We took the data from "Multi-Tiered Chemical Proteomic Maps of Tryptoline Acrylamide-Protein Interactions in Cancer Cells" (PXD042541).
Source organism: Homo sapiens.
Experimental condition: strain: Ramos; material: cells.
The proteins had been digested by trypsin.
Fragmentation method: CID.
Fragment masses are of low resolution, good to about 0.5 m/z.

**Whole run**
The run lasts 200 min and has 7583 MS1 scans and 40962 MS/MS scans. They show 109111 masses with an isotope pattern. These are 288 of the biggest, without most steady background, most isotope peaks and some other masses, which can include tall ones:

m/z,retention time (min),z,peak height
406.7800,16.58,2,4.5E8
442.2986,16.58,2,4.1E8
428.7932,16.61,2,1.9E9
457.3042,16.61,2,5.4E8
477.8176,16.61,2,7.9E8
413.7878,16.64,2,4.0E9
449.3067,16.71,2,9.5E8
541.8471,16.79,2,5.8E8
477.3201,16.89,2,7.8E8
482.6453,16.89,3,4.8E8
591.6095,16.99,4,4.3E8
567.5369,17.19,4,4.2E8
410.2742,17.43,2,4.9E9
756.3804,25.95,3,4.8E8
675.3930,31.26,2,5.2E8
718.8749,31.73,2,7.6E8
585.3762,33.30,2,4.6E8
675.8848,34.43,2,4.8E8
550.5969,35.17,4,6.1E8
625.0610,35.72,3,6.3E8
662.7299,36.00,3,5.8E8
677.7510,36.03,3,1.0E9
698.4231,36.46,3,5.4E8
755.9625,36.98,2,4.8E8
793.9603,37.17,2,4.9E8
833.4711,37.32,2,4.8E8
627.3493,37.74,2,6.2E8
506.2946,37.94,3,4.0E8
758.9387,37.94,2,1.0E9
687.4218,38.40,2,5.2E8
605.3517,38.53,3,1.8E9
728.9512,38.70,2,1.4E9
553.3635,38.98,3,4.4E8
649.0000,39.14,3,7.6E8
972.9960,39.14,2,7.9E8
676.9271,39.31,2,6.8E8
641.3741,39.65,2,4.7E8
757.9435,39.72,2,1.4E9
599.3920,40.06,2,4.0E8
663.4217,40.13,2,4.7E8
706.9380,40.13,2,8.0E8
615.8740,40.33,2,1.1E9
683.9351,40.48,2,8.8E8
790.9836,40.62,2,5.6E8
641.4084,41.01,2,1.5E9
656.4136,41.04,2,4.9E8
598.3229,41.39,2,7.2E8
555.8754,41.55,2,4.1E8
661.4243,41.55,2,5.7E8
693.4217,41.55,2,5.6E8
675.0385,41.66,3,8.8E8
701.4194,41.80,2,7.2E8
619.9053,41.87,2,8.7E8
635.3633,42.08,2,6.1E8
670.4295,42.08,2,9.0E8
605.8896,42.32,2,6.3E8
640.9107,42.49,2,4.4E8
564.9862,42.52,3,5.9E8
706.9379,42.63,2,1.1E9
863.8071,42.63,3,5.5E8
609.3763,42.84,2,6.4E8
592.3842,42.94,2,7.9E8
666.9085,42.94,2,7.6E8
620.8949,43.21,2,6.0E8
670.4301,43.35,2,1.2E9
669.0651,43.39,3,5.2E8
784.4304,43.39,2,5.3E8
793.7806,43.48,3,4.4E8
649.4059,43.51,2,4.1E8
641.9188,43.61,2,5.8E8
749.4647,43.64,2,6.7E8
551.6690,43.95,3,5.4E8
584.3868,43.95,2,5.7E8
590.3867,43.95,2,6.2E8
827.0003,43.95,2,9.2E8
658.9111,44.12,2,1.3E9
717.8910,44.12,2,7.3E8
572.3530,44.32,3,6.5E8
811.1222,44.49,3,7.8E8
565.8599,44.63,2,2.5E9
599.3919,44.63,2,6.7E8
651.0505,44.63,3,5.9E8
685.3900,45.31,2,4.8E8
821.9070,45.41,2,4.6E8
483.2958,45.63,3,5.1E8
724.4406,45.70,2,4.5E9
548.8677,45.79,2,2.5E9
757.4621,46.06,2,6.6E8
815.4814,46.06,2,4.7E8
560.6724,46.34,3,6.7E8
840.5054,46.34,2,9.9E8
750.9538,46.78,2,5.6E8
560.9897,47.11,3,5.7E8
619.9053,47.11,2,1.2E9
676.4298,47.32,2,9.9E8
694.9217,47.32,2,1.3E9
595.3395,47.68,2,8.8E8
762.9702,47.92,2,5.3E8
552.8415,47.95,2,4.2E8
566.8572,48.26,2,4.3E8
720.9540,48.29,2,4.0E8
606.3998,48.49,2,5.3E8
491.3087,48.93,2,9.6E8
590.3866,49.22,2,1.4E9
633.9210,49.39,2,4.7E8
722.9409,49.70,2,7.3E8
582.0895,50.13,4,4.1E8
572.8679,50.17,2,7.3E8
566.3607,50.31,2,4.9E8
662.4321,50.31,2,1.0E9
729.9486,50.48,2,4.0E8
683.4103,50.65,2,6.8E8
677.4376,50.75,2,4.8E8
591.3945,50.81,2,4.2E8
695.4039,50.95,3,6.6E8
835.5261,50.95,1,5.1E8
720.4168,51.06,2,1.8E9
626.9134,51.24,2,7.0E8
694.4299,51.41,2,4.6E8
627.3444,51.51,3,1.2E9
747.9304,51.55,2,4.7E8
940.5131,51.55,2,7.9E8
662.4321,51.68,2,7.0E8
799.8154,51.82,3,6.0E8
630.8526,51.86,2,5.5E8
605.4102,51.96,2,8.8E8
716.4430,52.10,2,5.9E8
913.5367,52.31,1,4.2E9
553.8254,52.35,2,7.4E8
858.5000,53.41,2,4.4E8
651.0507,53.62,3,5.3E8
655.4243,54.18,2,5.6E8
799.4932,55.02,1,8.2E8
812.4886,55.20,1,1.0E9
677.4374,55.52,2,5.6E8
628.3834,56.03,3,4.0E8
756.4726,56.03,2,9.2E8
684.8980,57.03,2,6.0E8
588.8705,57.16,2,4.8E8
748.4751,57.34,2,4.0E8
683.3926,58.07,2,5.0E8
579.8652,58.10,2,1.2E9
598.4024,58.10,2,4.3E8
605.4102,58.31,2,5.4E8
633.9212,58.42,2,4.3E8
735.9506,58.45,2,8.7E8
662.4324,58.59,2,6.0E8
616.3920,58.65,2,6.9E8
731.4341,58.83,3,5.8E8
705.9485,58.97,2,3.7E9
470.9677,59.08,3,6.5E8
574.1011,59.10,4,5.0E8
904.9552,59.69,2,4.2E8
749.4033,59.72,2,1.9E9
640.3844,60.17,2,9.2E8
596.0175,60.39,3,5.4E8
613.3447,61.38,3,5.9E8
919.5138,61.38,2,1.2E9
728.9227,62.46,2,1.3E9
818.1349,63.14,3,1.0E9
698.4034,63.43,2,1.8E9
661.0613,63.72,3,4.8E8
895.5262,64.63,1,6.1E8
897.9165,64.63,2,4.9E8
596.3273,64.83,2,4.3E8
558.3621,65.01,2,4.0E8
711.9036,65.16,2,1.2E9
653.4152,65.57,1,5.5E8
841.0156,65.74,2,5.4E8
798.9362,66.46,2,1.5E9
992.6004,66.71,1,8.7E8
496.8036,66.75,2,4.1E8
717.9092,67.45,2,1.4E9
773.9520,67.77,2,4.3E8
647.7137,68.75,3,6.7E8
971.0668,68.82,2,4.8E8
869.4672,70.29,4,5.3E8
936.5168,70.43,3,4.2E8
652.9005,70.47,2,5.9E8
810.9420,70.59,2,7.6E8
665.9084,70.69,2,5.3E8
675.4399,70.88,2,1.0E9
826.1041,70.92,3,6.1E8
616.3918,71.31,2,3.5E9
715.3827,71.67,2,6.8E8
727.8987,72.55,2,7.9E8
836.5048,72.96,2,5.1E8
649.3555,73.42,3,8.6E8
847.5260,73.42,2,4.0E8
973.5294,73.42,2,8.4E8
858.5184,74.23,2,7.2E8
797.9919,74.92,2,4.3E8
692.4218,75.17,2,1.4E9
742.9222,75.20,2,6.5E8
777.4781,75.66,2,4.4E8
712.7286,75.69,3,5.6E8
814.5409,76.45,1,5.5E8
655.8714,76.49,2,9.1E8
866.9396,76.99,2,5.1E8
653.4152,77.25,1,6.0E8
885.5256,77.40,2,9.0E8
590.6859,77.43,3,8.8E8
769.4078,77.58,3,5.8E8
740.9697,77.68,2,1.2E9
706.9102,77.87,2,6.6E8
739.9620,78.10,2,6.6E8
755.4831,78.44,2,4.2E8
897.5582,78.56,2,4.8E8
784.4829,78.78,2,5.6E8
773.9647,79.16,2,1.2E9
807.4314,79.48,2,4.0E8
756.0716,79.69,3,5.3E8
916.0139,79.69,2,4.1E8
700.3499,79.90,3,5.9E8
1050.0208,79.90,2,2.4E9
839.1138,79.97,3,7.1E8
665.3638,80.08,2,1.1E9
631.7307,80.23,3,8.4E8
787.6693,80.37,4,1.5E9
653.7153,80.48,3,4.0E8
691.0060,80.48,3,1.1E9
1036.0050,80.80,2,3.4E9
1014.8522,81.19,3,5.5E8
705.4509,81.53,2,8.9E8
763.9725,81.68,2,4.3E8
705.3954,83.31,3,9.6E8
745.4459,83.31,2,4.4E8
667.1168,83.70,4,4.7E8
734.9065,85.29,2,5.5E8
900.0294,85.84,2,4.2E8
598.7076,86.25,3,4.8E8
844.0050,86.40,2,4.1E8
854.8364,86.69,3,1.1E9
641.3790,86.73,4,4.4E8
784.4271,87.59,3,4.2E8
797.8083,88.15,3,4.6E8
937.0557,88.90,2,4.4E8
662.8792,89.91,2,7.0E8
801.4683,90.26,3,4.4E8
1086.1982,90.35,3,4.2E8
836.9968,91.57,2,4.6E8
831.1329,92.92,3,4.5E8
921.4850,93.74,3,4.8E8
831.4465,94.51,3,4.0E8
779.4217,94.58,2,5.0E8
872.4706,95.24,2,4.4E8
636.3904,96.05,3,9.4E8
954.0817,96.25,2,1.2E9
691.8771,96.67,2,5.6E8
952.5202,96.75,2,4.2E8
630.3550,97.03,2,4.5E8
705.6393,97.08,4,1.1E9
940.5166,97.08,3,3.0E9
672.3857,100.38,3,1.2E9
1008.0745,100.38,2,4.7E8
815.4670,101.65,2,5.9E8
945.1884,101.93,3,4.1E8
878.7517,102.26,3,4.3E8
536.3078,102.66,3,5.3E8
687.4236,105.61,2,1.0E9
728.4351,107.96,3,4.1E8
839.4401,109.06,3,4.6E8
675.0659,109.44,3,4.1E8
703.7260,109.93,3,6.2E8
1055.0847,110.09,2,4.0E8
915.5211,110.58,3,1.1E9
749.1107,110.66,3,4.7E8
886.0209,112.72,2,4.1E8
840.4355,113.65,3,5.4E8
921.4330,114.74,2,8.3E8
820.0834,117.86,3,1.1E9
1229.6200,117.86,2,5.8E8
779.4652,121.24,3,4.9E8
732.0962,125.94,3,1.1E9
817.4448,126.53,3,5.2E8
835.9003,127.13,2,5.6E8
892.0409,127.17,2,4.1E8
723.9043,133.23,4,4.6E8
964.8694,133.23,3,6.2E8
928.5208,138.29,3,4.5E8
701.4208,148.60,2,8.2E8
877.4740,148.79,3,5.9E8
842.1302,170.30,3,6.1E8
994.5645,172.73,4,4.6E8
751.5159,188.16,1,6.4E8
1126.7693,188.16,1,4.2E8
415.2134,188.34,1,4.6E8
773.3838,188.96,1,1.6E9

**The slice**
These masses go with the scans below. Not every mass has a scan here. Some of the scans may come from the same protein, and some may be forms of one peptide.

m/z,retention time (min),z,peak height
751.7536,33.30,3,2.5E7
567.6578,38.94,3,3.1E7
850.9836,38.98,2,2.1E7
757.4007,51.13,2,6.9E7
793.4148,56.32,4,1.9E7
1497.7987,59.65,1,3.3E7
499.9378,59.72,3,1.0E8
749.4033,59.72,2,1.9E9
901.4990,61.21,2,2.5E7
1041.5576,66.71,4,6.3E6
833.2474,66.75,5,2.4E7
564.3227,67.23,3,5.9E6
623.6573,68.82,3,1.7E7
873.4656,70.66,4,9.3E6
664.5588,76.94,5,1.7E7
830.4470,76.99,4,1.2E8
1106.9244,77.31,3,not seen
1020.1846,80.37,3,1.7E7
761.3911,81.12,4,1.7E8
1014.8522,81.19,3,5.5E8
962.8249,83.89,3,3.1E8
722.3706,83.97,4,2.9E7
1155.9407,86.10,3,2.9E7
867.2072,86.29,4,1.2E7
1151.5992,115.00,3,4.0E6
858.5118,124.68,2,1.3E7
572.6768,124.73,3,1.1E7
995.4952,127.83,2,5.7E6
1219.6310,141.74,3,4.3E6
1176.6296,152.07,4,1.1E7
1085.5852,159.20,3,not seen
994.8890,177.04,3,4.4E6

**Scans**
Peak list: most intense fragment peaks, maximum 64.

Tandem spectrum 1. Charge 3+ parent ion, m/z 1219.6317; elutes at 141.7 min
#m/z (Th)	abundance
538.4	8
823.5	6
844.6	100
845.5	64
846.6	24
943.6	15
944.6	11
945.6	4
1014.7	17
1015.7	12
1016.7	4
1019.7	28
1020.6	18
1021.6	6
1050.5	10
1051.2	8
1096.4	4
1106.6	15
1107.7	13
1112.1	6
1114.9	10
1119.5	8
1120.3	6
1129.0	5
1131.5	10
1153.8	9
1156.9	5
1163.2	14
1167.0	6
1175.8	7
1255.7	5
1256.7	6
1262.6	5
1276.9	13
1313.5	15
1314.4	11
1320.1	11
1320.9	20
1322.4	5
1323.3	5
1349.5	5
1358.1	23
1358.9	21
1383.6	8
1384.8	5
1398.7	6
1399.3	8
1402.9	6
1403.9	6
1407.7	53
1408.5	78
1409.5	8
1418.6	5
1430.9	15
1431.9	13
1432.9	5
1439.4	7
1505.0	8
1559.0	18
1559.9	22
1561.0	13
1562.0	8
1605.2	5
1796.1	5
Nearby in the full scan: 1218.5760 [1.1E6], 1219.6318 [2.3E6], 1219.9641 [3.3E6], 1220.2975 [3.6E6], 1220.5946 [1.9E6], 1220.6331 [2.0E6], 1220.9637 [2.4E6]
Fragment annotation: [(844.6, "y8"), (943.6, "y9"), (1014.7, "y10"), (1402.9, "y14"), (1050.5, "y21(2+)"), (1320.1, "y26(2+)"), (823.5, "b5"), (1019.7, "b7"), (1106.6, "b8"), (1430.9, "b11"), (1559.0, "b12"), (1322.4, "b23(2+)"), (1358.1, "b24(2+)"), (1407.7, "b25(2+)"), (1119.5, "b19-H2O(2+)"), (1313.5, "b23-H2O(2+)"), (845.5, "y8 M+1"), (944.6, "y9 M+1"), (1015.7, "y10 M+1"), (1020.6, "b7 M+1"), (1403.9, "y14 M+1"), (1431.9, "b11 M+1")]
Sequence: (+304.21)-SC(+57.02)SPSPVSPQVQPQAADTISDSVAVPASLLGMR - good
Protein: Anillin (ANLN, Q9NQW6)

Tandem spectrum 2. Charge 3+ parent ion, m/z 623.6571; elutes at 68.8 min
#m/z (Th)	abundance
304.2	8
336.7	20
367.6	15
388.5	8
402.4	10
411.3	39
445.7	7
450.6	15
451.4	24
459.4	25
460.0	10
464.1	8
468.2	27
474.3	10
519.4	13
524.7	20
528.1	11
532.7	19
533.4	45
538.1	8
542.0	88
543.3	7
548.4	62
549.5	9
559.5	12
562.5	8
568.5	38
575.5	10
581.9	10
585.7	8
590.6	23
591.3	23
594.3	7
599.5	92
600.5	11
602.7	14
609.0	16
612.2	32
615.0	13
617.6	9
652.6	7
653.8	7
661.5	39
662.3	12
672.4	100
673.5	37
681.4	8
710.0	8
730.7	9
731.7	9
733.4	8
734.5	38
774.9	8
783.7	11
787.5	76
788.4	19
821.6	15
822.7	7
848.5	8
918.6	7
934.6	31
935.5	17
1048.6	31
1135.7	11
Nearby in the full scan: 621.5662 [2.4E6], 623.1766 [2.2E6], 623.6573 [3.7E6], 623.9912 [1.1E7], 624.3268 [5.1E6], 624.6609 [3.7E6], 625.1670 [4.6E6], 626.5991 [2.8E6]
Fragment annotation: none
Sequence: unassigned

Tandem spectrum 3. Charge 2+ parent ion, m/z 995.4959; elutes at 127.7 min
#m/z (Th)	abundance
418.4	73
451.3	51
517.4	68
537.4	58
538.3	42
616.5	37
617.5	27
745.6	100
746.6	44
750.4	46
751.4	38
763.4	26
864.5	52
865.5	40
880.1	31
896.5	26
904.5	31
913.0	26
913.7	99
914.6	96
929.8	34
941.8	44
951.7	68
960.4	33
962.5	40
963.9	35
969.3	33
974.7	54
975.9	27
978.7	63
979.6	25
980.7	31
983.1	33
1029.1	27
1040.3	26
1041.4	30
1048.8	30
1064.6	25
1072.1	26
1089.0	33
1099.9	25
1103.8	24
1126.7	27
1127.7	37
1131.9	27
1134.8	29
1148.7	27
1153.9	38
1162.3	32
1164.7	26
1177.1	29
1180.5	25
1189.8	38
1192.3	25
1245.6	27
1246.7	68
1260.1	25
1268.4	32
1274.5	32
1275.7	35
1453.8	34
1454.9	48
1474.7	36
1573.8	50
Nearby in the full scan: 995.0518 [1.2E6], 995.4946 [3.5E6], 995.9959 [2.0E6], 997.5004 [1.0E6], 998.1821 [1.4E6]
Fragment annotation: [(537.4, "y4"), (750.4, "y6"), (864.5, "y7"), (1245.6, "y10"), (418.4, "b1"), (517.4, "b2"), (616.5, "b3"), (745.6, "b4"), (896.5, "b5"), (1126.7, "b7"), (1453.8, "b10"), (746.6, "b4 M+1")]
Sequence: (+304.21)-LVVEC(+47.98)VMNNVTC(+57.02)TR - good
Protein: Fatty acid-binding protein 5 (FABP5, Q01469)

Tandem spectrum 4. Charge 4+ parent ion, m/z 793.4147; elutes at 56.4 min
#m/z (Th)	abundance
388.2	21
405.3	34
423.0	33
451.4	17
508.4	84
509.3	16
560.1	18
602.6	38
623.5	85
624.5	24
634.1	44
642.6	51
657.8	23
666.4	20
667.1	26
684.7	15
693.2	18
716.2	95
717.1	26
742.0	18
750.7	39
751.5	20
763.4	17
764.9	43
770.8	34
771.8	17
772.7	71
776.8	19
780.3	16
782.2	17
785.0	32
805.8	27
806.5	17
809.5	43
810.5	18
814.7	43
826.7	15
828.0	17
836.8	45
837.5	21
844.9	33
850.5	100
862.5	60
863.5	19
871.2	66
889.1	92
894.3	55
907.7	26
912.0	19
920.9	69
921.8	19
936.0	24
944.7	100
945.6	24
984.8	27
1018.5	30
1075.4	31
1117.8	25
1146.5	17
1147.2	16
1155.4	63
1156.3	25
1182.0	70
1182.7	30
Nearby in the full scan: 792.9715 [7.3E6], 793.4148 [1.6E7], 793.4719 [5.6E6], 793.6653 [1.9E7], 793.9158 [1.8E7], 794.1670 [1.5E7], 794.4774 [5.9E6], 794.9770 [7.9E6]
Fragment annotation: [(451.4, "y1"), (508.4, "y2"), (623.5, "y3"), (809.5, "y4"), (602.6, "y7(2+)"), (666.4, "y8(2+)"), (716.2, "y9(2+)"), (836.8, "y12(2+)"), (894.3, "y13(2+)"), (944.7, "y14(2+)"), (1075.4, "y16(2+)"), (1155.4, "y17(2+)"), (770.8, "y17(3+)"), (837.5, "y19(3+)"), (763.4, "b4"), (862.5, "b5"), (642.6, "b8(2+)"), (693.2, "b9(2+)"), (750.7, "b10(2+)"), (814.7, "b12(2+)"), (871.2, "b13(2+)"), (920.9, "b14(2+)"), (984.8, "b15(2+)"), (1182.0, "b18(2+)"), (405.3, "a1 or y4(2+)"), (907.7, "b21(3+) or y21-H2O(3+)"), (509.3, "y2 M+1"), (624.5, "y3 M+1"), (810.5, "y4 M+1"), (863.5, "b5 M+1")]
Sequence: K(+304.21)TQTVC(+57.02)NFTDGALVQHQEWDGK(+304.21) - firm
Protein: Fatty acid-binding protein 5 (FABP5, Q01469)

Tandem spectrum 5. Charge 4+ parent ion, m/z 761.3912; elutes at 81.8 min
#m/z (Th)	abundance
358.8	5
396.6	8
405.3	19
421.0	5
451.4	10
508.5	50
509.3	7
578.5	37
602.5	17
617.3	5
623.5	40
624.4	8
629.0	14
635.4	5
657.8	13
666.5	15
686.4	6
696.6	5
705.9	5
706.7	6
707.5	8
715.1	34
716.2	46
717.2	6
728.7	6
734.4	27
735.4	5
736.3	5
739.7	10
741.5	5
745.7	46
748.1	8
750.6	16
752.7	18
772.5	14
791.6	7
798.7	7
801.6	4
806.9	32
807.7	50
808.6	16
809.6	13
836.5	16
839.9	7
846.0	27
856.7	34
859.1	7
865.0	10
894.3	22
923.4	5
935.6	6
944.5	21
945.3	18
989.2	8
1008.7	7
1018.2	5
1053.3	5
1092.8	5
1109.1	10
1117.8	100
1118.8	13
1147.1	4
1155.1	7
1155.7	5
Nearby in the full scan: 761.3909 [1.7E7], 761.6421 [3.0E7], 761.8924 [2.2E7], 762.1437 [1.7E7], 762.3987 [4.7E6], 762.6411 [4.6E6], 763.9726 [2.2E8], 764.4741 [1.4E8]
Against scan 4, the neutral mass is about 128.09 Da lighter. Shared peaks include that scan's y2, y3, y7(2+), y8(2+), y9(2+), y12(2+), y14(2+) and y17(2+). Moved by the same mass, divided by the ion's charge: scan 4's b4 to 635.4 (b3 here), b5 to 734.4 (b4 here), b8(2+) to 578.5 (b7(2+) here), b9(2+) to 629.0 (b8(2+) here), b12(2+) to 750.6 (b11(2+) here).
Fragment annotation: [(451.4, "y1"), (508.5, "y2"), (623.5, "y3"), (405.3, "y4(2+)"), (602.5, "y7(2+)"), (666.5, "y8(2+)"), (716.2, "y9(2+)"), (772.5, "y10(2+)"), (836.5, "y12(2+)"), (944.5, "y14(2+)"), (1018.2, "y15(2+)"), (1155.1, "y17(2+)"), (635.4, "b3"), (734.4, "b4"), (1008.7, "b6"), (1155.7, "b7"), (578.5, "b7(2+)"), (629.0, "b8(2+)"), (715.1, "b10(2+)"), (750.6, "b11(2+)"), (806.9, "b12(2+)"), (856.7, "b13(2+)"), (989.2, "b15(2+)"), (1053.3, "b16(2+)"), (1117.8, "b17(2+)"), (617.3, "b3-H2O"), (705.9, "b10-H2O(2+)"), (894.3, "y13(2+) or b5"), (509.3, "y2 M+1"), (624.4, "y3 M+1"), (735.4, "b4 M+1")]
Sequence: (+304.21)-TQTVC(+57.02)NFTDGALVQHQEWDGK(+304.21) - firm
Protein: Fatty acid-binding protein 5 (FABP5, Q01469) (or a close relative)

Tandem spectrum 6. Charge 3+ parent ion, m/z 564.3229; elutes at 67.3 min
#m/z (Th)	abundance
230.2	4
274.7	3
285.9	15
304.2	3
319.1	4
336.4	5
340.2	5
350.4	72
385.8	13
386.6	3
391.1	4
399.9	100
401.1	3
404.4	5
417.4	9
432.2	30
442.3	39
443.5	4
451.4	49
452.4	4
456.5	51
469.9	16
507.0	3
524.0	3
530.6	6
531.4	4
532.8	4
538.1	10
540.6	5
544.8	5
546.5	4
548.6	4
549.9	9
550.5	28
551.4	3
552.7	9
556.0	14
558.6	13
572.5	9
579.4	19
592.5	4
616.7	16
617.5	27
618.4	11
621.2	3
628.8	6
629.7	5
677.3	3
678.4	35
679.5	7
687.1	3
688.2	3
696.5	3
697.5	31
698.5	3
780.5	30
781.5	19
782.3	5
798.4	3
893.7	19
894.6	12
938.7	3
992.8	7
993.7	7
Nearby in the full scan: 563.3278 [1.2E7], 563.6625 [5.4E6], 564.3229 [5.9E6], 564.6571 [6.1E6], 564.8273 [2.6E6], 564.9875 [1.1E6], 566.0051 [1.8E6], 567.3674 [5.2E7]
Fragment annotation: [(304.2, "y2"), (417.4, "y3"), (530.6, "y4"), (617.5, "y5"), (780.5, "y6"), (893.7, "y7"), (992.8, "y8"), (442.3, "b1"), (285.9, "b2(2+)"), (350.4, "b3(2+)"), (798.4, "b4"), (399.9, "b4(2+)"), (456.5, "b5(2+)"), (538.1, "b6(2+)"), (572.5, "b7-H2O(2+)"), (558.6, "parent-H2O(3+)"), (443.5, "b1 M+1"), (618.4, "y5 M+1"), (781.5, "y6 M+1"), (894.6, "y7 M+1")]
Sequence: (+304.21)-HQEVLYSLLER - firm
Protein: MAU2 chromatid cohesion factor homolog (MAU2, Q9Y6X3)

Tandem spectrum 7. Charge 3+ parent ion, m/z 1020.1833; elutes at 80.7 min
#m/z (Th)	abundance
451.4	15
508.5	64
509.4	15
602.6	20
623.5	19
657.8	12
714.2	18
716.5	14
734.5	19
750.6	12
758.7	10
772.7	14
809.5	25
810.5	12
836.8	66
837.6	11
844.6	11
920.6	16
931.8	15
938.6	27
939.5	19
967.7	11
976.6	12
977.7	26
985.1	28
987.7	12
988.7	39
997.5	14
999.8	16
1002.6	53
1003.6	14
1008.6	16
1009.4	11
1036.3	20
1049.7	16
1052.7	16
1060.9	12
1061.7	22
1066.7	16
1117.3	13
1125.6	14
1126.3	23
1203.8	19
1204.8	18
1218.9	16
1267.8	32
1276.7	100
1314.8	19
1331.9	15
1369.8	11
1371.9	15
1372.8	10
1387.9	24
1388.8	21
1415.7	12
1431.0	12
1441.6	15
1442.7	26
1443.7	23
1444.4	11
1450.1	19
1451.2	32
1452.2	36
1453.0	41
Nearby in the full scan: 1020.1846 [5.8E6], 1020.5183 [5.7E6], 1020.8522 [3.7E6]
Fragment annotation: none
Sequence: not identified

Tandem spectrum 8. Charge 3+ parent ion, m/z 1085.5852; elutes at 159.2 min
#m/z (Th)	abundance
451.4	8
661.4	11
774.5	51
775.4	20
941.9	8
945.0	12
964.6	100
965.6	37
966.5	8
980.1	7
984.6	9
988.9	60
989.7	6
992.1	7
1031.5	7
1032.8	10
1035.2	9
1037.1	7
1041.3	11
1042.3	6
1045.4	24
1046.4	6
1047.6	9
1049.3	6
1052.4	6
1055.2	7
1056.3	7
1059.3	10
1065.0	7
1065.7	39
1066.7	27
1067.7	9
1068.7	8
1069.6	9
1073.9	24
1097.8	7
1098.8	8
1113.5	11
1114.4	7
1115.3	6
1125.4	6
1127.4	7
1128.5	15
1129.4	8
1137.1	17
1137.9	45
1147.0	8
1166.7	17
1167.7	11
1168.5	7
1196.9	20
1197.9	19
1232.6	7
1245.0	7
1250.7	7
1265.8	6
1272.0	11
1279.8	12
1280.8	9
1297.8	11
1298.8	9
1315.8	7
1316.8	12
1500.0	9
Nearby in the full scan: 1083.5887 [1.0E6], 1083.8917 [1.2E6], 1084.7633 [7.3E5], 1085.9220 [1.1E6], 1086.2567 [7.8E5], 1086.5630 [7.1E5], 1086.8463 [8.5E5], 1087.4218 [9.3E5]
Fragment annotation: [(451.4, "y1"), (964.6, "y6"), (1065.7, "y7"), (1166.7, "y8"), (1279.8, "y9"), (661.4, "b3"), (774.5, "b4"), (984.6, "b6"), (1097.8, "b7"), (1196.9, "b8"), (988.9, "b15(2+)"), (1045.4, "b16(2+)"), (1047.6, "y7-H2O"), (1272.0, "b21-H2O(2+)"), (1297.8, "b9 or y21(2+)"), (775.4, "b4 M+1"), (965.6, "y6 M+1"), (1066.7, "y7 M+1"), (1167.7, "y8 M+1"), (1197.9, "b8 M+1")]
Sequence: (+304.21)-ENIIPLLVTSNSDQFLTTPDGDEK(+304.21) - good
Protein: Transmembrane anterior posterior transformation protein 1 homolog (TAPT1, Q6NXT6)

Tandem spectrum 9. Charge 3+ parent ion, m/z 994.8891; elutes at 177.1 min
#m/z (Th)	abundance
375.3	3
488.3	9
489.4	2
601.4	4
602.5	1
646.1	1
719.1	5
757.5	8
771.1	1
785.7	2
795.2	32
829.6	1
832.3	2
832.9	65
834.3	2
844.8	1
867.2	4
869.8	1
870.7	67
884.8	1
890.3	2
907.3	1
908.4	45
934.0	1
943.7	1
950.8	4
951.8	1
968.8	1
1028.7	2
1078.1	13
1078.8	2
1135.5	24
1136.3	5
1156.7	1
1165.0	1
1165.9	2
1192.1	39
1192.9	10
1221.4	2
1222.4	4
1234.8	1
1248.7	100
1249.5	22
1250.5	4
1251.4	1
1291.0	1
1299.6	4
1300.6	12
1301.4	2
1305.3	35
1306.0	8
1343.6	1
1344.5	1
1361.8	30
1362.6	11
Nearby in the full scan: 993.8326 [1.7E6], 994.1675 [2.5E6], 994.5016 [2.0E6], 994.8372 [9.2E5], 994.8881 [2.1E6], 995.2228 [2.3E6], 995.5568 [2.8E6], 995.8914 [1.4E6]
Fragment annotation: [(375.3, "y3"), (488.3, "y4"), (601.4, "y5"), (795.2, "b12(2+)"), (1078.1, "b17(2+)"), (1135.5, "b18(2+)"), (1192.1, "b19(2+)"), (602.5, "y5 M+1")]
Sequence: (+304.21)-IVTYPGELLLQGVHDDVDIILLQD - good
Protein: Costars family protein ABRACL (ABRACL, Q9P1F3)

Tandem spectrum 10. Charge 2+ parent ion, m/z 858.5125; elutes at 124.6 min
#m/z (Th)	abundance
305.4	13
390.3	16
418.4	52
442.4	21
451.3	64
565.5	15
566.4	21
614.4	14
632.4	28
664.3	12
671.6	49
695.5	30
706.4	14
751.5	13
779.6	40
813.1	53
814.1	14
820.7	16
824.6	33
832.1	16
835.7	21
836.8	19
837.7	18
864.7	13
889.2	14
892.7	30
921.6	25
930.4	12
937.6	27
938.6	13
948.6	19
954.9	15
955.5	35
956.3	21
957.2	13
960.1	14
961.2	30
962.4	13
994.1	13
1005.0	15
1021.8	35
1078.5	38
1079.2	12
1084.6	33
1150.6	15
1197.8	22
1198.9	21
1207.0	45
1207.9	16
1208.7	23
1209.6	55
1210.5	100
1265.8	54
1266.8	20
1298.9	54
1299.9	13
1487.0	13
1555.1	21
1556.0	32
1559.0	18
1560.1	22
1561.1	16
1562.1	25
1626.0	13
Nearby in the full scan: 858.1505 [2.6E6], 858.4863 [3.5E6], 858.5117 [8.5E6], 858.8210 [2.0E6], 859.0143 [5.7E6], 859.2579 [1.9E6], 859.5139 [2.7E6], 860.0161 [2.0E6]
Fragment annotation: [(451.3, "y1"), (566.4, "y2"), (695.5, "y3"), (824.6, "y4"), (937.6, "y5"), (1084.6, "y6"), (1197.8, "y7"), (1298.9, "y8"), (418.4, "b1"), (632.4, "b3"), (779.6, "b4"), (892.7, "b5"), (1021.8, "b6"), (1150.6, "b7"), (1265.8, "b8"), (614.4, "b3-H2O"), (390.3, "a1"), (864.7, "a5"), (938.6, "y5 M+1"), (1198.9, "y7 M+1"), (1266.8, "b8 M+1"), (1299.9, "y8 M+1")]
Sequence: (+304.21)-ITLFLEEDK(+304.21) - firm
Protein: Anillin (ANLN, Q9NQW6)

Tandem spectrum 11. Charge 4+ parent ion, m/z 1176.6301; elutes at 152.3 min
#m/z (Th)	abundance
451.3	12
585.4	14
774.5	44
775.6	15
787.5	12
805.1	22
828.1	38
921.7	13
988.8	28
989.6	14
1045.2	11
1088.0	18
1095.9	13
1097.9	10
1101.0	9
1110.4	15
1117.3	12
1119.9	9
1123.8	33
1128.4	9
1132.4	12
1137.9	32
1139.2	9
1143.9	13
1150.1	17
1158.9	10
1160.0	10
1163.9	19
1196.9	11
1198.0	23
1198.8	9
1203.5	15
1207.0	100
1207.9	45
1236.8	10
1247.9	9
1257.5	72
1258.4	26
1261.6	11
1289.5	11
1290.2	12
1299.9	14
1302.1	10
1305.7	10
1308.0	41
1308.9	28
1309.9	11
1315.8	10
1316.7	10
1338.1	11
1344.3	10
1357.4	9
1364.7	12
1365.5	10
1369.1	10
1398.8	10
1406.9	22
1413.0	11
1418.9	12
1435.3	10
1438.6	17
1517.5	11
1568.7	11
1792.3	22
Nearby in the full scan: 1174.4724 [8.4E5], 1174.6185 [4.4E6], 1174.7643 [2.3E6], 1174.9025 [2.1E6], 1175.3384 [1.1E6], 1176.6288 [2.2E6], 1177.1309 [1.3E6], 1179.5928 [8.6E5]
Fragment annotation: [(451.3, "y1"), (1101.0, "y14(2+)"), (1158.9, "y15(2+)"), (1207.0, "y16(2+)"), (1257.5, "y17(2+)"), (1308.0, "y18(2+)"), (1364.7, "y19(2+)"), (1438.6, "y20(2+)"), (774.5, "b4"), (1196.9, "b8"), (1095.9, "b17(2+)"), (1338.1, "b22(2+)"), (775.6, "b4 M+1")]
Sequence: (+304.21)-ENIIPLLVTSNSDQFLTTPDGDEK(+304.21)DITQDN(+0.98)SELK(+304.21) - tentative / (+304.21)-ENIIPLLVTSNSDQFLTTPDGDEK(+304.21)DITQ(+0.98)DNSELK(+304.21) - speculative / (+304.21)-ENIIPLLVTSNSDQFLTTPDGDEK(+304.21)DITQDNSELK(+304.21) isolated at M+1 - speculative
Protein: Transmembrane anterior posterior transformation protein 1 homolog (TAPT1, Q6NXT6), if the peptide is right

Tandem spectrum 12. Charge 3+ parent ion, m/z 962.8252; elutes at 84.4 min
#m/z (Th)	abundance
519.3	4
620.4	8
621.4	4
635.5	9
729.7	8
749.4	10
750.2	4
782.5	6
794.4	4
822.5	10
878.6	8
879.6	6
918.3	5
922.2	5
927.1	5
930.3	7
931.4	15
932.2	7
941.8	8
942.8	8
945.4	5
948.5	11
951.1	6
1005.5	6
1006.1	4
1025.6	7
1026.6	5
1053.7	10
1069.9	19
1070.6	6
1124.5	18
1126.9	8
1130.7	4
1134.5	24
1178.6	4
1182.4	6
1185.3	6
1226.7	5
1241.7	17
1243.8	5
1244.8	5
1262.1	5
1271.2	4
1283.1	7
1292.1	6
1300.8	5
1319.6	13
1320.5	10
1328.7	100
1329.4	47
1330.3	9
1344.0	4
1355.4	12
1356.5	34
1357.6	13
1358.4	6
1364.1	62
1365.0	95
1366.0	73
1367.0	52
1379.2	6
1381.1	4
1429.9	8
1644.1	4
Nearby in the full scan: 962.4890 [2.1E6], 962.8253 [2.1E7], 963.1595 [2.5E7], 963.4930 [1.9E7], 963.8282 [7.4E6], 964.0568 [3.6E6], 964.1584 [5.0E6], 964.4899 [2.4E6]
Fragment annotation: [(519.3, "y5"), (620.4, "y6"), (749.4, "y7"), (878.6, "y8"), (1025.6, "y9"), (729.7, "y10(2+)"), (822.5, "y12(2+)"), (1126.9, "y17(2+)"), (635.5, "b3"), (782.5, "b4"), (1130.7, "b7"), (1243.8, "b8"), (1300.8, "b9"), (1429.9, "b10"), (931.4, "b11(2+)"), (1069.9, "b13(2+)"), (1134.5, "b14(2+)"), (1356.5, "b19(2+)"), (1319.6, "b18-H2O(2+) or b18-NH3(2+)"), (621.4, "y6 M+1"), (879.6, "y8 M+1"), (1026.6, "y9 M+1"), (1244.8, "b8 M+1")]
Sequence: (+304.21)-TTQFSC(+57.02)TLGEK(+304.21)FEETTADGR - firm
Protein: Fatty acid-binding protein 5 (FABP5, Q01469)

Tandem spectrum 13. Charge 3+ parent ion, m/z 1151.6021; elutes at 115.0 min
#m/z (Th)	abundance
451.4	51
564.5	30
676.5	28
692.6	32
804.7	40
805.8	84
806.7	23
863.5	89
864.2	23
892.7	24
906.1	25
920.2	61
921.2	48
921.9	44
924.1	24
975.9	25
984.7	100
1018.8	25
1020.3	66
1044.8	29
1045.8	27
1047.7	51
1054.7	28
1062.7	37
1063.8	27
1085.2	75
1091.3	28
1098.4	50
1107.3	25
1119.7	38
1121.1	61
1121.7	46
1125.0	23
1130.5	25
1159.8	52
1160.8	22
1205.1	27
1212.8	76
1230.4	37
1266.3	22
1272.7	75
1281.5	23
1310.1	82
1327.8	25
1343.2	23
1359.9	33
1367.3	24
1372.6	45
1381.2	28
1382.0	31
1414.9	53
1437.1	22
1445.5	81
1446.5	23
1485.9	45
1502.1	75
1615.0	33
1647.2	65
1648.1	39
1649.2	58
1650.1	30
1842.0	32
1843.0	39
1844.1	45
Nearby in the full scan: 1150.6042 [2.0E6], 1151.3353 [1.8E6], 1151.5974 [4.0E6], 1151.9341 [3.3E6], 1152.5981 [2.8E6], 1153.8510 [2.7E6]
Fragment annotation: [(451.4, "y1"), (564.5, "y2"), (692.6, "y3"), (805.8, "y4"), (892.7, "y5"), (1212.8, "y7"), (1327.8, "y8"), (1414.9, "y9"), (1485.9, "y10"), (1615.0, "y11"), (921.9, "y13(2+)"), (1047.7, "y15(2+)"), (1091.3, "y16(2+)"), (1205.1, "y18(2+)"), (1044.8, "b7"), (1159.8, "b8"), (1359.9, "b10"), (863.5, "b13(2+)"), (920.2, "b14(2+)"), (984.7, "b15(2+)"), (1020.3, "b16(2+)"), (1121.1, "b18(2+)"), (1281.5, "b20(2+)"), (1381.2, "b22(2+)"), (1445.5, "b23(2+)"), (1502.1, "b24(2+)"), (1367.3, "y21-H2O(2+)"), (975.9, "b15-H2O(2+)"), (1054.7, "b17-H2O(2+)"), (806.7, "y4 M+1"), (1160.8, "b8 M+1")]
Sequence: (+304.21)-LGNLQTLDLSHNDIEASDC(+57.02)C(+57.02)SLQLK(+304.21) - firm
Protein: CD180 antigen (CD180, Q99467)

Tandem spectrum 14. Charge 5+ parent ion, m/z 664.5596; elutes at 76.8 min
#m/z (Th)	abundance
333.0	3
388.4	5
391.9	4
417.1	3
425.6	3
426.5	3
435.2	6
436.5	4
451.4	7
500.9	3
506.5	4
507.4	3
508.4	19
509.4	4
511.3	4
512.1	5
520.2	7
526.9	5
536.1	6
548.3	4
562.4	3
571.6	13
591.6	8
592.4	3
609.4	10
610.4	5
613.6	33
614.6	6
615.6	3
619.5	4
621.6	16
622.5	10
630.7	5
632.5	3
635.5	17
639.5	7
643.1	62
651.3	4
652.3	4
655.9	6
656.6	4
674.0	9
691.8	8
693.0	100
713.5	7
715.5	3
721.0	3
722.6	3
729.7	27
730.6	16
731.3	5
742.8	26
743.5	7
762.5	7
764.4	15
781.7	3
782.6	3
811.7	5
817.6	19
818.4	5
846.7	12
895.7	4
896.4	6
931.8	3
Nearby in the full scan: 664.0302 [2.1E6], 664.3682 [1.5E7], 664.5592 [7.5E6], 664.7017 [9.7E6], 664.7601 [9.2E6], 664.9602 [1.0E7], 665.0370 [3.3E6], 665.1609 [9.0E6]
Fragment annotation: [(451.4, "y1"), (729.7, "y10(2+)"), (674.0, "y12(3+)"), (693.0, "y13(3+)"), (817.6, "y16(3+)"), (846.7, "y17(3+)"), (635.5, "b3"), (764.4, "b4-H2O or y15(3+)")]
Sequence: (+304.21)-TTQFSC(+57.02)TLGEK(+304.21)FEETTADGRK(+304.21) - firm
Protein: Fatty acid-binding protein 5 (FABP5, Q01469)

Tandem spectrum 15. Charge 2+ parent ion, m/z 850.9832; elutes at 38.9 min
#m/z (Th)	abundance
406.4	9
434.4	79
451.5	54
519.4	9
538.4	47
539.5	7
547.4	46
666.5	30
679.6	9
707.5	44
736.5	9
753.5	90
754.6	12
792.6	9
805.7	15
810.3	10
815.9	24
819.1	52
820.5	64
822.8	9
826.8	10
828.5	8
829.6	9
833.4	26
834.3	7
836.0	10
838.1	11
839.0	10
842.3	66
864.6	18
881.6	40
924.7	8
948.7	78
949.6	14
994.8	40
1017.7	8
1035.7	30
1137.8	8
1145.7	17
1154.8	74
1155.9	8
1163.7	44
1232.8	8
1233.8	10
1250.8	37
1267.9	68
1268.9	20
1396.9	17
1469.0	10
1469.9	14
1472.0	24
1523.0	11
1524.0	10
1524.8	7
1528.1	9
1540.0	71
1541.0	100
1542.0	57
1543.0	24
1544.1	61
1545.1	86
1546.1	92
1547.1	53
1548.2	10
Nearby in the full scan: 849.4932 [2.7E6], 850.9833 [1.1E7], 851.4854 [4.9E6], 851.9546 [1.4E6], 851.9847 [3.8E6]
Fragment annotation: [(451.5, "y1"), (538.4, "y2"), (666.5, "y3"), (753.5, "y4"), (881.6, "y5"), (994.8, "y6"), (1154.8, "y7"), (1267.9, "y8"), (434.4, "b1"), (547.4, "b2"), (707.5, "b3"), (820.5, "b4"), (948.7, "b5"), (1035.7, "b6"), (1163.7, "b7"), (1250.8, "b8"), (736.5, "y4-NH3"), (864.6, "y5-NH3"), (1137.8, "y7-NH3"), (1017.7, "b6-H2O"), (1145.7, "b7-H2O"), (1232.8, "b8-H2O"), (1233.8, "b8-NH3"), (406.4, "a1"), (519.4, "a2"), (679.6, "a3"), (792.6, "a4"), (842.3, "parent-H2O(2+)"), (539.5, "y2 M+1"), (754.6, "y4 M+1"), (949.6, "b5 M+1"), (1155.9, "y7 M+1"), (1268.9, "y8 M+1")]
Sequence: (+304.21)-EIC(+57.02)LQSQSK(+304.21) - firm
Protein: Anillin (ANLN, Q9NQW6)

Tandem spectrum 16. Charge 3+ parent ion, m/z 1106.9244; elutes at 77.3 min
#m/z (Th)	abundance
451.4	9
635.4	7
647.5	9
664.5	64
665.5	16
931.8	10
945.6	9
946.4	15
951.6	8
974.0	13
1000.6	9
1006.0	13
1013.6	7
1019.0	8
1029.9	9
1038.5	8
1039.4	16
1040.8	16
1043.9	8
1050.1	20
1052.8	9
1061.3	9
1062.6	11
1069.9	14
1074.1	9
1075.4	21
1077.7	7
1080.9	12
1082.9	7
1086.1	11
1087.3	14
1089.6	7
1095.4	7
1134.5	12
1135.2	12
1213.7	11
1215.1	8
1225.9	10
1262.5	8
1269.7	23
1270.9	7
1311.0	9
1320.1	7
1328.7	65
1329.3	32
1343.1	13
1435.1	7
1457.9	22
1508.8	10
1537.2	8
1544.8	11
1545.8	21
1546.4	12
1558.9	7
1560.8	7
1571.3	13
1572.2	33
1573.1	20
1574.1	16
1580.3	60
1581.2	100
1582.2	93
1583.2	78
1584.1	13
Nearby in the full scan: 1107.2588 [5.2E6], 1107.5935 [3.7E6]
Compared with scan 12, the neutral mass is about 432.30 Da heavier. The peaks in common include scan 12's b3, b11(2+), b13(2+) and b14(2+). Shifted by that mass, divided by the ion's charge: scan 12's y5 to 951.6 (y6 here), y6 to 1052.8 (y7 here), y10(2+) to 945.6 (y11(2+) here), y12(2+) to 1038.5 (y13(2+) here), y17(2+) to 1343.1 (y18(2+) here).
Fragment annotation: [(451.4, "y1"), (664.5, "y3"), (951.6, "y6"), (1052.8, "y7"), (945.6, "y11(2+)"), (1038.5, "y13(2+)"), (1095.4, "y14(2+)"), (1225.9, "y16(2+)"), (1343.1, "y18(2+)"), (635.4, "b3"), (931.8, "b11(2+)"), (1069.9, "b13(2+)"), (1134.5, "b14(2+)"), (1435.1, "b20(2+)"), (1086.1, "y14-H2O(2+)"), (665.5, "y3 M+1")]
Sequence: (+304.21)-TTQFSC(+57.02)TLGEK(+304.21)FEETTADGRK(+304.21) - firm
Protein: Fatty acid-binding protein 5 (FABP5, Q01469)

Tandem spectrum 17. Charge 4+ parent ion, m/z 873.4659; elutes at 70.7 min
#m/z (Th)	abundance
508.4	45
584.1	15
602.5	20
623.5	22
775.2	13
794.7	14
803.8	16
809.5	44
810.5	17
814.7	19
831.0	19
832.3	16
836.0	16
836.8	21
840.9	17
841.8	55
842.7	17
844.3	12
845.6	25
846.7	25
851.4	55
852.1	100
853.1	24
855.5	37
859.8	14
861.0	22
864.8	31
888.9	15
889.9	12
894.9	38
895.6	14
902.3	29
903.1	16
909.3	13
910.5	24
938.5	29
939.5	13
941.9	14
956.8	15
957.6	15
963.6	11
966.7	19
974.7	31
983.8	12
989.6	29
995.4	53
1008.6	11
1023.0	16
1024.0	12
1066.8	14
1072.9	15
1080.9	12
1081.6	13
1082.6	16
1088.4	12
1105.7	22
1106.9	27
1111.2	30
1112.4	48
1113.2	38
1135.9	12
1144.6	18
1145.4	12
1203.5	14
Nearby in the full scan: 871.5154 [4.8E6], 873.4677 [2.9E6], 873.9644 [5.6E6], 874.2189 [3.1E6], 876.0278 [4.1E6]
Fragment annotation: none
Sequence: unassigned

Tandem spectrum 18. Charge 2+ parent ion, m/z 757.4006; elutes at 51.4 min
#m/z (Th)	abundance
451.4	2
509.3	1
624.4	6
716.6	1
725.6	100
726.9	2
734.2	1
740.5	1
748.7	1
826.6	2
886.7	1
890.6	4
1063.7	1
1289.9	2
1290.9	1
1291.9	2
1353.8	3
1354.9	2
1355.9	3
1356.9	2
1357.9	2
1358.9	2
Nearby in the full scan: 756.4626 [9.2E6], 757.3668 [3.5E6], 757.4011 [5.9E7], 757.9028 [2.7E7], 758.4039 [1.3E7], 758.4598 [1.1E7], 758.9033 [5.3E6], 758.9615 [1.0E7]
Fragment annotation: [(451.4, "y1"), (890.6, "y4"), (624.4, "b3")]
Sequence: (+304.21)-GFDEYM(+15.99)K(+304.21) - good
Protein: Fatty acid-binding protein 5 (FABP5, Q01469)

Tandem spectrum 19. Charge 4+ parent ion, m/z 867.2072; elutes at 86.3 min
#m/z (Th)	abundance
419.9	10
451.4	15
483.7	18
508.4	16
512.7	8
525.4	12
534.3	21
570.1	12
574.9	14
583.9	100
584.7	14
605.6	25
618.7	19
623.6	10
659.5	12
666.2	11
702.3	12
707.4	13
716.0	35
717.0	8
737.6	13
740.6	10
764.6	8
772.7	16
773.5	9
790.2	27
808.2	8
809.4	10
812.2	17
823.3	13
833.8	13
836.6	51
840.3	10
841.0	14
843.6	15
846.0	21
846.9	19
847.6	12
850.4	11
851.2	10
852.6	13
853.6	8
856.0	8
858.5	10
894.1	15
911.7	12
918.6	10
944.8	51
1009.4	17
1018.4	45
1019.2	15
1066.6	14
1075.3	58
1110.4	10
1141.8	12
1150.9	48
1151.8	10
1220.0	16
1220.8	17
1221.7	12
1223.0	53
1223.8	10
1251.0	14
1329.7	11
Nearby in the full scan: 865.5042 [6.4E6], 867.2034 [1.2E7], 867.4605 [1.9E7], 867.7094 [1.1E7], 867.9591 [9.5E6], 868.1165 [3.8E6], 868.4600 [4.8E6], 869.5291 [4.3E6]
Relative to scan 4, the neutral mass is about 295.17 Da heavier. The peaks in common include that scan's y2, y3, y4, y9(2+), y12(2+), y13(2+), y14(2+) and y16(2+).
Fragment annotation: [(451.4, "y1"), (508.4, "y2"), (623.6, "y3"), (809.4, "y4"), (1066.6, "y6"), (716.0, "y9(2+)"), (808.2, "y11(2+)"), (836.6, "y12(2+)"), (894.1, "y13(2+)"), (944.8, "y14(2+)"), (1075.3, "y16(2+)"), (1150.9, "y17(2+)"), (737.6, "b1"), (419.9, "b2(2+)"), (583.9, "b5(2+)"), (659.5, "b6(2+)"), (1018.4, "y15(2+) or b13(2+)")]
Sequence: (+304.21)-K(+304.21)TQTVC(+47.98)NFTDGALVQHQEWDGK(+304.21) - good
Protein: Fatty acid-binding protein 5 (FABP5, Q01469)

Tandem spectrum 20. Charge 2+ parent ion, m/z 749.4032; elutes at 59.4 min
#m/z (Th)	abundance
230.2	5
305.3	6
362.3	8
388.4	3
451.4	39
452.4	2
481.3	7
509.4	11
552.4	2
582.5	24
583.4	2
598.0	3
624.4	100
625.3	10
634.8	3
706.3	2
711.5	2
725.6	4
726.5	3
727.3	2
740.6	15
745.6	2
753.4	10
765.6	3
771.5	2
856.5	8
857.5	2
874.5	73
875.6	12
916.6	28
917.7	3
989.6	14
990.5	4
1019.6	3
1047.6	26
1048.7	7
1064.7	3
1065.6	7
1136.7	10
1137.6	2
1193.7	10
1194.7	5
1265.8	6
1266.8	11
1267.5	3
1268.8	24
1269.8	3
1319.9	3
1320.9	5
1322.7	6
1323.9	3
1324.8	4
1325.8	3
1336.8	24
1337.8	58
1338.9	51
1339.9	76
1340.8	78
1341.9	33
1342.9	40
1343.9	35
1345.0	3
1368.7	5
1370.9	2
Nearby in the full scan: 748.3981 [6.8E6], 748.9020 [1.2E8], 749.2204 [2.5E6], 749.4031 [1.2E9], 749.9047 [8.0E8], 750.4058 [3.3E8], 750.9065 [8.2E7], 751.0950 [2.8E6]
Relative to scan 18, this peptide measures about 15.99 Da lighter. Recurring here: that scan's b3 and y1. Moved by the same mass: that scan's y4 to 874.5.
Fragment annotation: [(451.4, "y1"), (582.5, "y2"), (745.6, "y3"), (874.5, "y4"), (989.6, "y5"), (1136.7, "y6"), (362.3, "b1"), (509.4, "b2"), (624.4, "b3"), (753.4, "b4"), (916.6, "b5"), (1047.6, "b6"), (856.5, "y4-H2O"), (481.3, "a2"), (1019.6, "a6"), (740.6, "parent-H2O(2+)"), (452.4, "y1 M+1"), (583.4, "y2 M+1"), (625.3, "b3 M+1"), (875.6, "y4 M+1"), (917.7, "b5 M+1"), (990.5, "y5 M+1"), (1048.7, "b6 M+1"), (1137.6, "y6 M+1")]
Sequence: (+304.21)-GFDEYMK(+304.21) - firm
Protein: Fatty acid-binding protein 5 (FABP5, Q01469)

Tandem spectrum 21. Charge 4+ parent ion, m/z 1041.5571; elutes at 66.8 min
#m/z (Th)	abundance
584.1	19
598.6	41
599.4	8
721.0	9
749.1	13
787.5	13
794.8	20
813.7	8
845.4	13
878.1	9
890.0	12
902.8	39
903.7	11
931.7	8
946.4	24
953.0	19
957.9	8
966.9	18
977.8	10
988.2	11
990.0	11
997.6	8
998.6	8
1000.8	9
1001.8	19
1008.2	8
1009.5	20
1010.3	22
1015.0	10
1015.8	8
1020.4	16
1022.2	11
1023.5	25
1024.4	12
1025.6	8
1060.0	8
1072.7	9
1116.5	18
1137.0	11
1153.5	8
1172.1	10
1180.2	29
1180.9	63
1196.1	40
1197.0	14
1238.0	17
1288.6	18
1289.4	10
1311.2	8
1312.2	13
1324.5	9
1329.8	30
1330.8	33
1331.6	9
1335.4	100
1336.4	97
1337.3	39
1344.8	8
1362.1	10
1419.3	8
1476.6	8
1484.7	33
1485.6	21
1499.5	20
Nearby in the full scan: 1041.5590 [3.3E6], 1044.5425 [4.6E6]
Fragment annotation: [(598.6, "y8(2+)"), (749.1, "y10(2+)"), (813.7, "y11(2+)"), (878.1, "y12(2+)"), (1060.0, "y15(2+)"), (1116.5, "y16(2+)"), (1180.9, "y18(2+)"), (1238.0, "y19(2+)"), (1288.6, "y20(2+)"), (1362.1, "y21(2+)"), (1419.3, "y22(2+)"), (1499.5, "y23(2+)"), (584.1, "b5(2+)"), (721.0, "b7(2+)"), (902.8, "b10(2+)"), (1072.7, "b14(2+)"), (1484.7, "b20(2+)"), (1153.5, "b22(3+)"), (1330.8, "b27(3+)")]
Sequence: (+304.21)-K(+304.21)TQTVC(+57.02)NFTDGALVQHQ(+0.98)EWDGK(+304.21)ESTITR - tentative / (+304.21)-K(+304.21)TQTVC(+57.02)NFTDGALVQHQEWDGK(+304.21)ESTITR isolated at M+1 - speculative / (+304.21)-K(+304.21)TQTVC(+57.02)NFTDGALVQ(+0.98)HQEWDGK(+304.21)ESTITR - speculative / (+304.21)-K(+304.21)TQTVC(+57.02)N(+0.98)FTDGALVQHQEWDGK(+304.21)ESTITR - speculative
Protein: Fatty acid-binding protein 5 (FABP5, Q01469)

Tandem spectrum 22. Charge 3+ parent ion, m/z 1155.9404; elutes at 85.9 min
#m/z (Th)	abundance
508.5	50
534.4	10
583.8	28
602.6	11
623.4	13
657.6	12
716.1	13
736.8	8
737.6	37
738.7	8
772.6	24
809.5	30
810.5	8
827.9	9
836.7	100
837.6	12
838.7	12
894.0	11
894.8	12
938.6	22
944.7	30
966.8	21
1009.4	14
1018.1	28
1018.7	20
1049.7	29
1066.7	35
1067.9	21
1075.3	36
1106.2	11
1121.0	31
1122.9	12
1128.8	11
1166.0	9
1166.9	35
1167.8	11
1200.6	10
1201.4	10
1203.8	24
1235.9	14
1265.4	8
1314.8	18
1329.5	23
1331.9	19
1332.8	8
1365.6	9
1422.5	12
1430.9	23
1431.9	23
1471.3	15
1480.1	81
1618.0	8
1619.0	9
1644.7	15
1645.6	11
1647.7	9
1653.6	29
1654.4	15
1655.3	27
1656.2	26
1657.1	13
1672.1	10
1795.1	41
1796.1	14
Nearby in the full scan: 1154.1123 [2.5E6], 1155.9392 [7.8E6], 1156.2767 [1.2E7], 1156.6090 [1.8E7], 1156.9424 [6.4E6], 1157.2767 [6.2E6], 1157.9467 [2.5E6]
Same neutral mass as scan 19, at another charge and at about the same time. The peaks in common include scan 19's y3, y4, y6, y9(2+), y12(2+), y13(2+), y14(2+) and y16(2+).
Fragment annotation: [(508.5, "y2"), (623.4, "y3"), (809.5, "y4"), (938.6, "y5"), (1066.7, "y6"), (1203.8, "y7"), (602.6, "y7(2+)"), (1331.9, "y8"), (1430.9, "y9"), (716.1, "y9(2+)"), (772.6, "y10(2+)"), (1672.1, "y12"), (836.7, "y12(2+)"), (894.0, "y13(2+)"), (944.7, "y14(2+)"), (1018.1, "y15(2+)"), (1075.3, "y16(2+)"), (1365.6, "y21(2+)"), (737.6, "b1"), (838.7, "b2"), (966.8, "b3"), (1166.9, "b5"), (1431.9, "b7"), (1795.1, "b10"), (1329.5, "b18(2+)"), (1422.5, "b19(2+)"), (1480.1, "b20(2+)"), (1049.7, "y6-NH3 or b4-H2O"), (1314.8, "y20(2+) or y8-NH3"), (738.7, "b1 M+1"), (810.5, "y4 M+1"), (1167.8, "b5 M+1"), (1332.8, "y8 M+1"), (1796.1, "b10 M+1")]
Sequence: (+304.21)-K(+304.21)TQTVC(+47.98)NFTDGALVQHQEWDGK(+304.21) - good
Protein: Fatty acid-binding protein 5 (FABP5, Q01469)

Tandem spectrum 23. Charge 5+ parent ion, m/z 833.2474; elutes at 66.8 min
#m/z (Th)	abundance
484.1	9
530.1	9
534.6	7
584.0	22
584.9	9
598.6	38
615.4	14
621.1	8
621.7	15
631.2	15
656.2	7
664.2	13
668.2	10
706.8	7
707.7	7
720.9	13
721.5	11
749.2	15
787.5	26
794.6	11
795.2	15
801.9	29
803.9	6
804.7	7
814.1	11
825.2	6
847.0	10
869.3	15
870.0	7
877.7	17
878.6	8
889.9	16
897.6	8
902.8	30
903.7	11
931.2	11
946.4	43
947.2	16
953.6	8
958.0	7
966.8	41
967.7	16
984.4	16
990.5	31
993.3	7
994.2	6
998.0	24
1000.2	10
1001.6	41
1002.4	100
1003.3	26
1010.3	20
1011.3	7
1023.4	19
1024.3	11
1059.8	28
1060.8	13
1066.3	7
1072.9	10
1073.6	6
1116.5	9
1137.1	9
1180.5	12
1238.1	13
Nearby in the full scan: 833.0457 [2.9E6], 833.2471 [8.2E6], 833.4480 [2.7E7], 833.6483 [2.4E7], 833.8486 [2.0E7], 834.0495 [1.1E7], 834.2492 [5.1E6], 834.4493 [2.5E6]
Fragment annotation: [(598.6, "y8(2+)"), (656.2, "y9(2+)"), (749.2, "y10(2+)"), (877.7, "y12(2+)"), (1010.3, "y14(2+)"), (1059.8, "y15(2+)"), (706.8, "y15(3+)"), (1116.5, "y16(2+)"), (1180.5, "y18(2+)"), (1238.1, "y19(2+)"), (946.4, "y22(3+)"), (1066.3, "y25(3+)"), (484.1, "b3(2+)"), (534.6, "b4(2+)"), (584.0, "b5(2+)"), (664.2, "b6(2+)"), (720.9, "b7(2+)"), (794.6, "b8(2+)"), (931.2, "b11(2+)"), (1072.9, "b14(2+)"), (803.9, "b16(3+)"), (966.8, "b12(2+) or b3")]
Sequence: (+304.21)-K(+304.21)TQTVC(+57.02)NFTDGALVQHQEWDGK(+304.21)ESTITR - firm
Protein: Fatty acid-binding protein 5 (FABP5, Q01469)

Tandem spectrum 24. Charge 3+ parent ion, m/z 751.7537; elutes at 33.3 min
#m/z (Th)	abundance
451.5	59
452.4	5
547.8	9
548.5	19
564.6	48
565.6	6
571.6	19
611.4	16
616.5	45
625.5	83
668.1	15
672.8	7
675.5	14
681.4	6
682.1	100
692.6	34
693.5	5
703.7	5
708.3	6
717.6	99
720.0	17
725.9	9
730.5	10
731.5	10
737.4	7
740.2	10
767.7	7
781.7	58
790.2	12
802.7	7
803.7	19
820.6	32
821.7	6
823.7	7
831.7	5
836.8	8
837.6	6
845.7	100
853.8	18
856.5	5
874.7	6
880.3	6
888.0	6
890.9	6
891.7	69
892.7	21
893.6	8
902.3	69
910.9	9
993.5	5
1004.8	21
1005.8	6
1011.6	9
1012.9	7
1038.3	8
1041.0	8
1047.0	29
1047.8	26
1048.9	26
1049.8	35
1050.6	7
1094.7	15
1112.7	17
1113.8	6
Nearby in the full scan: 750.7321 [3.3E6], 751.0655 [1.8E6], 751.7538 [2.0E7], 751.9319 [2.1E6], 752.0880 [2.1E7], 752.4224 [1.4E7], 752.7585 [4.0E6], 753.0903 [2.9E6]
Fragment annotation: [(451.5, "y1"), (564.6, "y2"), (692.6, "y3"), (820.6, "y4"), (891.7, "y5"), (1004.8, "y6"), (571.6, "y7(2+)"), (853.8, "y13(2+)"), (548.5, "b2"), (823.7, "b5"), (1011.6, "b7"), (1112.7, "b8"), (625.5, "b9(2+)"), (682.1, "b10(2+)"), (717.6, "b11(2+)"), (781.7, "b12(2+)"), (845.7, "b13(2+)"), (902.3, "b14(2+)"), (675.5, "y3-NH3"), (802.7, "y4-H2O"), (874.7, "y5-NH3"), (1094.7, "b8-H2O"), (616.5, "b9-H2O(2+)"), (452.4, "y1 M+1"), (565.6, "y2 M+1"), (693.5, "y3 M+1"), (821.7, "y4 M+1"), (892.7, "y5 M+1"), (1005.8, "y6 M+1"), (1113.8, "b8 M+1")]
Sequence: (+304.21)-QDTSSSTTHLAQQLK(+304.21) - firm
Protein: Anillin (ANLN, Q9NQW6)

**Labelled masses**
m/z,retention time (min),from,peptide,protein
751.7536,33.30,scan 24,(+304.21)-QDTSSSTTHLAQQLK(+304.21),ANLN
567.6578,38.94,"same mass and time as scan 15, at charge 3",(+304.21)-EIC(+57.02)LQSQSK(+304.21),ANLN
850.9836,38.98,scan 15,(+304.21)-EIC(+57.02)LQSQSK(+304.21),ANLN
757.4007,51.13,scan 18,(+304.21)-GFDEYM(+15.99)K(+304.21),FABP5
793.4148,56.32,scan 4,K(+304.21)TQTVC(+57.02)NFTDGALVQHQEWDGK(+304.21),FABP5
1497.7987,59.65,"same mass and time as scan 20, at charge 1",(+304.21)-GFDEYMK(+304.21),FABP5
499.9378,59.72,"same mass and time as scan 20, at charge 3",(+304.21)-GFDEYMK(+304.21),FABP5
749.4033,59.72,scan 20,(+304.21)-GFDEYMK(+304.21),FABP5
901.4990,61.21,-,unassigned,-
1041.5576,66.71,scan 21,(+304.21)-K(+304.21)TQTVC(+57.02)NFTDGALVQHQ(+0.98)EWDGK(+304.21)ESTITR (modification uncertain),FABP5
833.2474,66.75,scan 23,(+304.21)-K(+304.21)TQTVC(+57.02)NFTDGALVQHQEWDGK(+304.21)ESTITR,FABP5
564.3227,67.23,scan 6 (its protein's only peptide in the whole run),(+304.21)-HQEVLYSLLER,MAU2 (rests on one peptide)
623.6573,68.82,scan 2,unassigned,-
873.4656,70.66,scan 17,unassigned,-
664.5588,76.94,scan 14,(+304.21)-TTQFSC(+57.02)TLGEK(+304.21)FEETTADGRK(+304.21),FABP5
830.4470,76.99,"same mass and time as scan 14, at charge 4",(+304.21)-TTQFSC(+57.02)TLGEK(+304.21)FEETTADGRK(+304.21),FABP5
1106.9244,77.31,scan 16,(+304.21)-TTQFSC(+57.02)TLGEK(+304.21)FEETTADGRK(+304.21),FABP5
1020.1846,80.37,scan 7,unassigned,-
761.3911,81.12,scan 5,(+304.21)-TQTVC(+57.02)NFTDGALVQHQEWDGK(+304.21),FABP5 (or a close relative)
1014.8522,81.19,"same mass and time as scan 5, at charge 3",(+304.21)-TQTVC(+57.02)NFTDGALVQHQEWDGK(+304.21),FABP5 (or a close relative)
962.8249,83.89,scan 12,(+304.21)-TTQFSC(+57.02)TLGEK(+304.21)FEETTADGR,FABP5
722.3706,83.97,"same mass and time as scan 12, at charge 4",(+304.21)-TTQFSC(+57.02)TLGEK(+304.21)FEETTADGR,FABP5
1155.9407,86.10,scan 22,(+304.21)-K(+304.21)TQTVC(+47.98)NFTDGALVQHQEWDGK(+304.21),FABP5
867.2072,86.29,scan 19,(+304.21)-K(+304.21)TQTVC(+47.98)NFTDGALVQHQEWDGK(+304.21),FABP5
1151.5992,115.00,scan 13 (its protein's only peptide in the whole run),(+304.21)-LGNLQTLDLSHNDIEASDC(+57.02)C(+57.02)SLQLK(+304.21),CD180 (rests on one peptide)
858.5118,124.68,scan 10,(+304.21)-ITLFLEEDK(+304.21),ANLN
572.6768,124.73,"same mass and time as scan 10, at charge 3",(+304.21)-ITLFLEEDK(+304.21),ANLN
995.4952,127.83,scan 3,(+304.21)-LVVEC(+47.98)VMNNVTC(+57.02)TR,FABP5
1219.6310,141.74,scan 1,(+304.21)-SC(+57.02)SPSPVSPQVQPQAADTISDSVAVPASLLGMR,ANLN
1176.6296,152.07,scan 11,(+304.21)-ENIIPLLVTSNSDQFLTTPDGDEK(+304.21)DITQDN(+0.98)SELK(+304.21) (only a guess),"TAPT1, if the peptide is right"
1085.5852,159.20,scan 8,(+304.21)-ENIIPLLVTSNSDQFLTTPDGDEK(+304.21),TAPT1
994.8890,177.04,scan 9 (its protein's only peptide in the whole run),(+304.21)-IVTYPGELLLQGVHDDVDIILLQD,ABRACL (rests on one peptide)

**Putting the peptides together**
- Scans 1, 10, 15 and 24: 4 peptides of Anillin (ANLN, Q9NQW6). These scans cover residues 95-127, 351-359, 414-428 and 522-530 of its 1124 residues.
- Scans 3, 4, 5, 12, 14, 16, 18, 19, 20, 21, 22 and 23: 7 peptides of Fatty acid-binding protein 5 (FABP5, Q01469). These scans cover residues 18-24, 62-109 and 116-129 of its 135 residues. 1 of the peptides could also come from a close relative.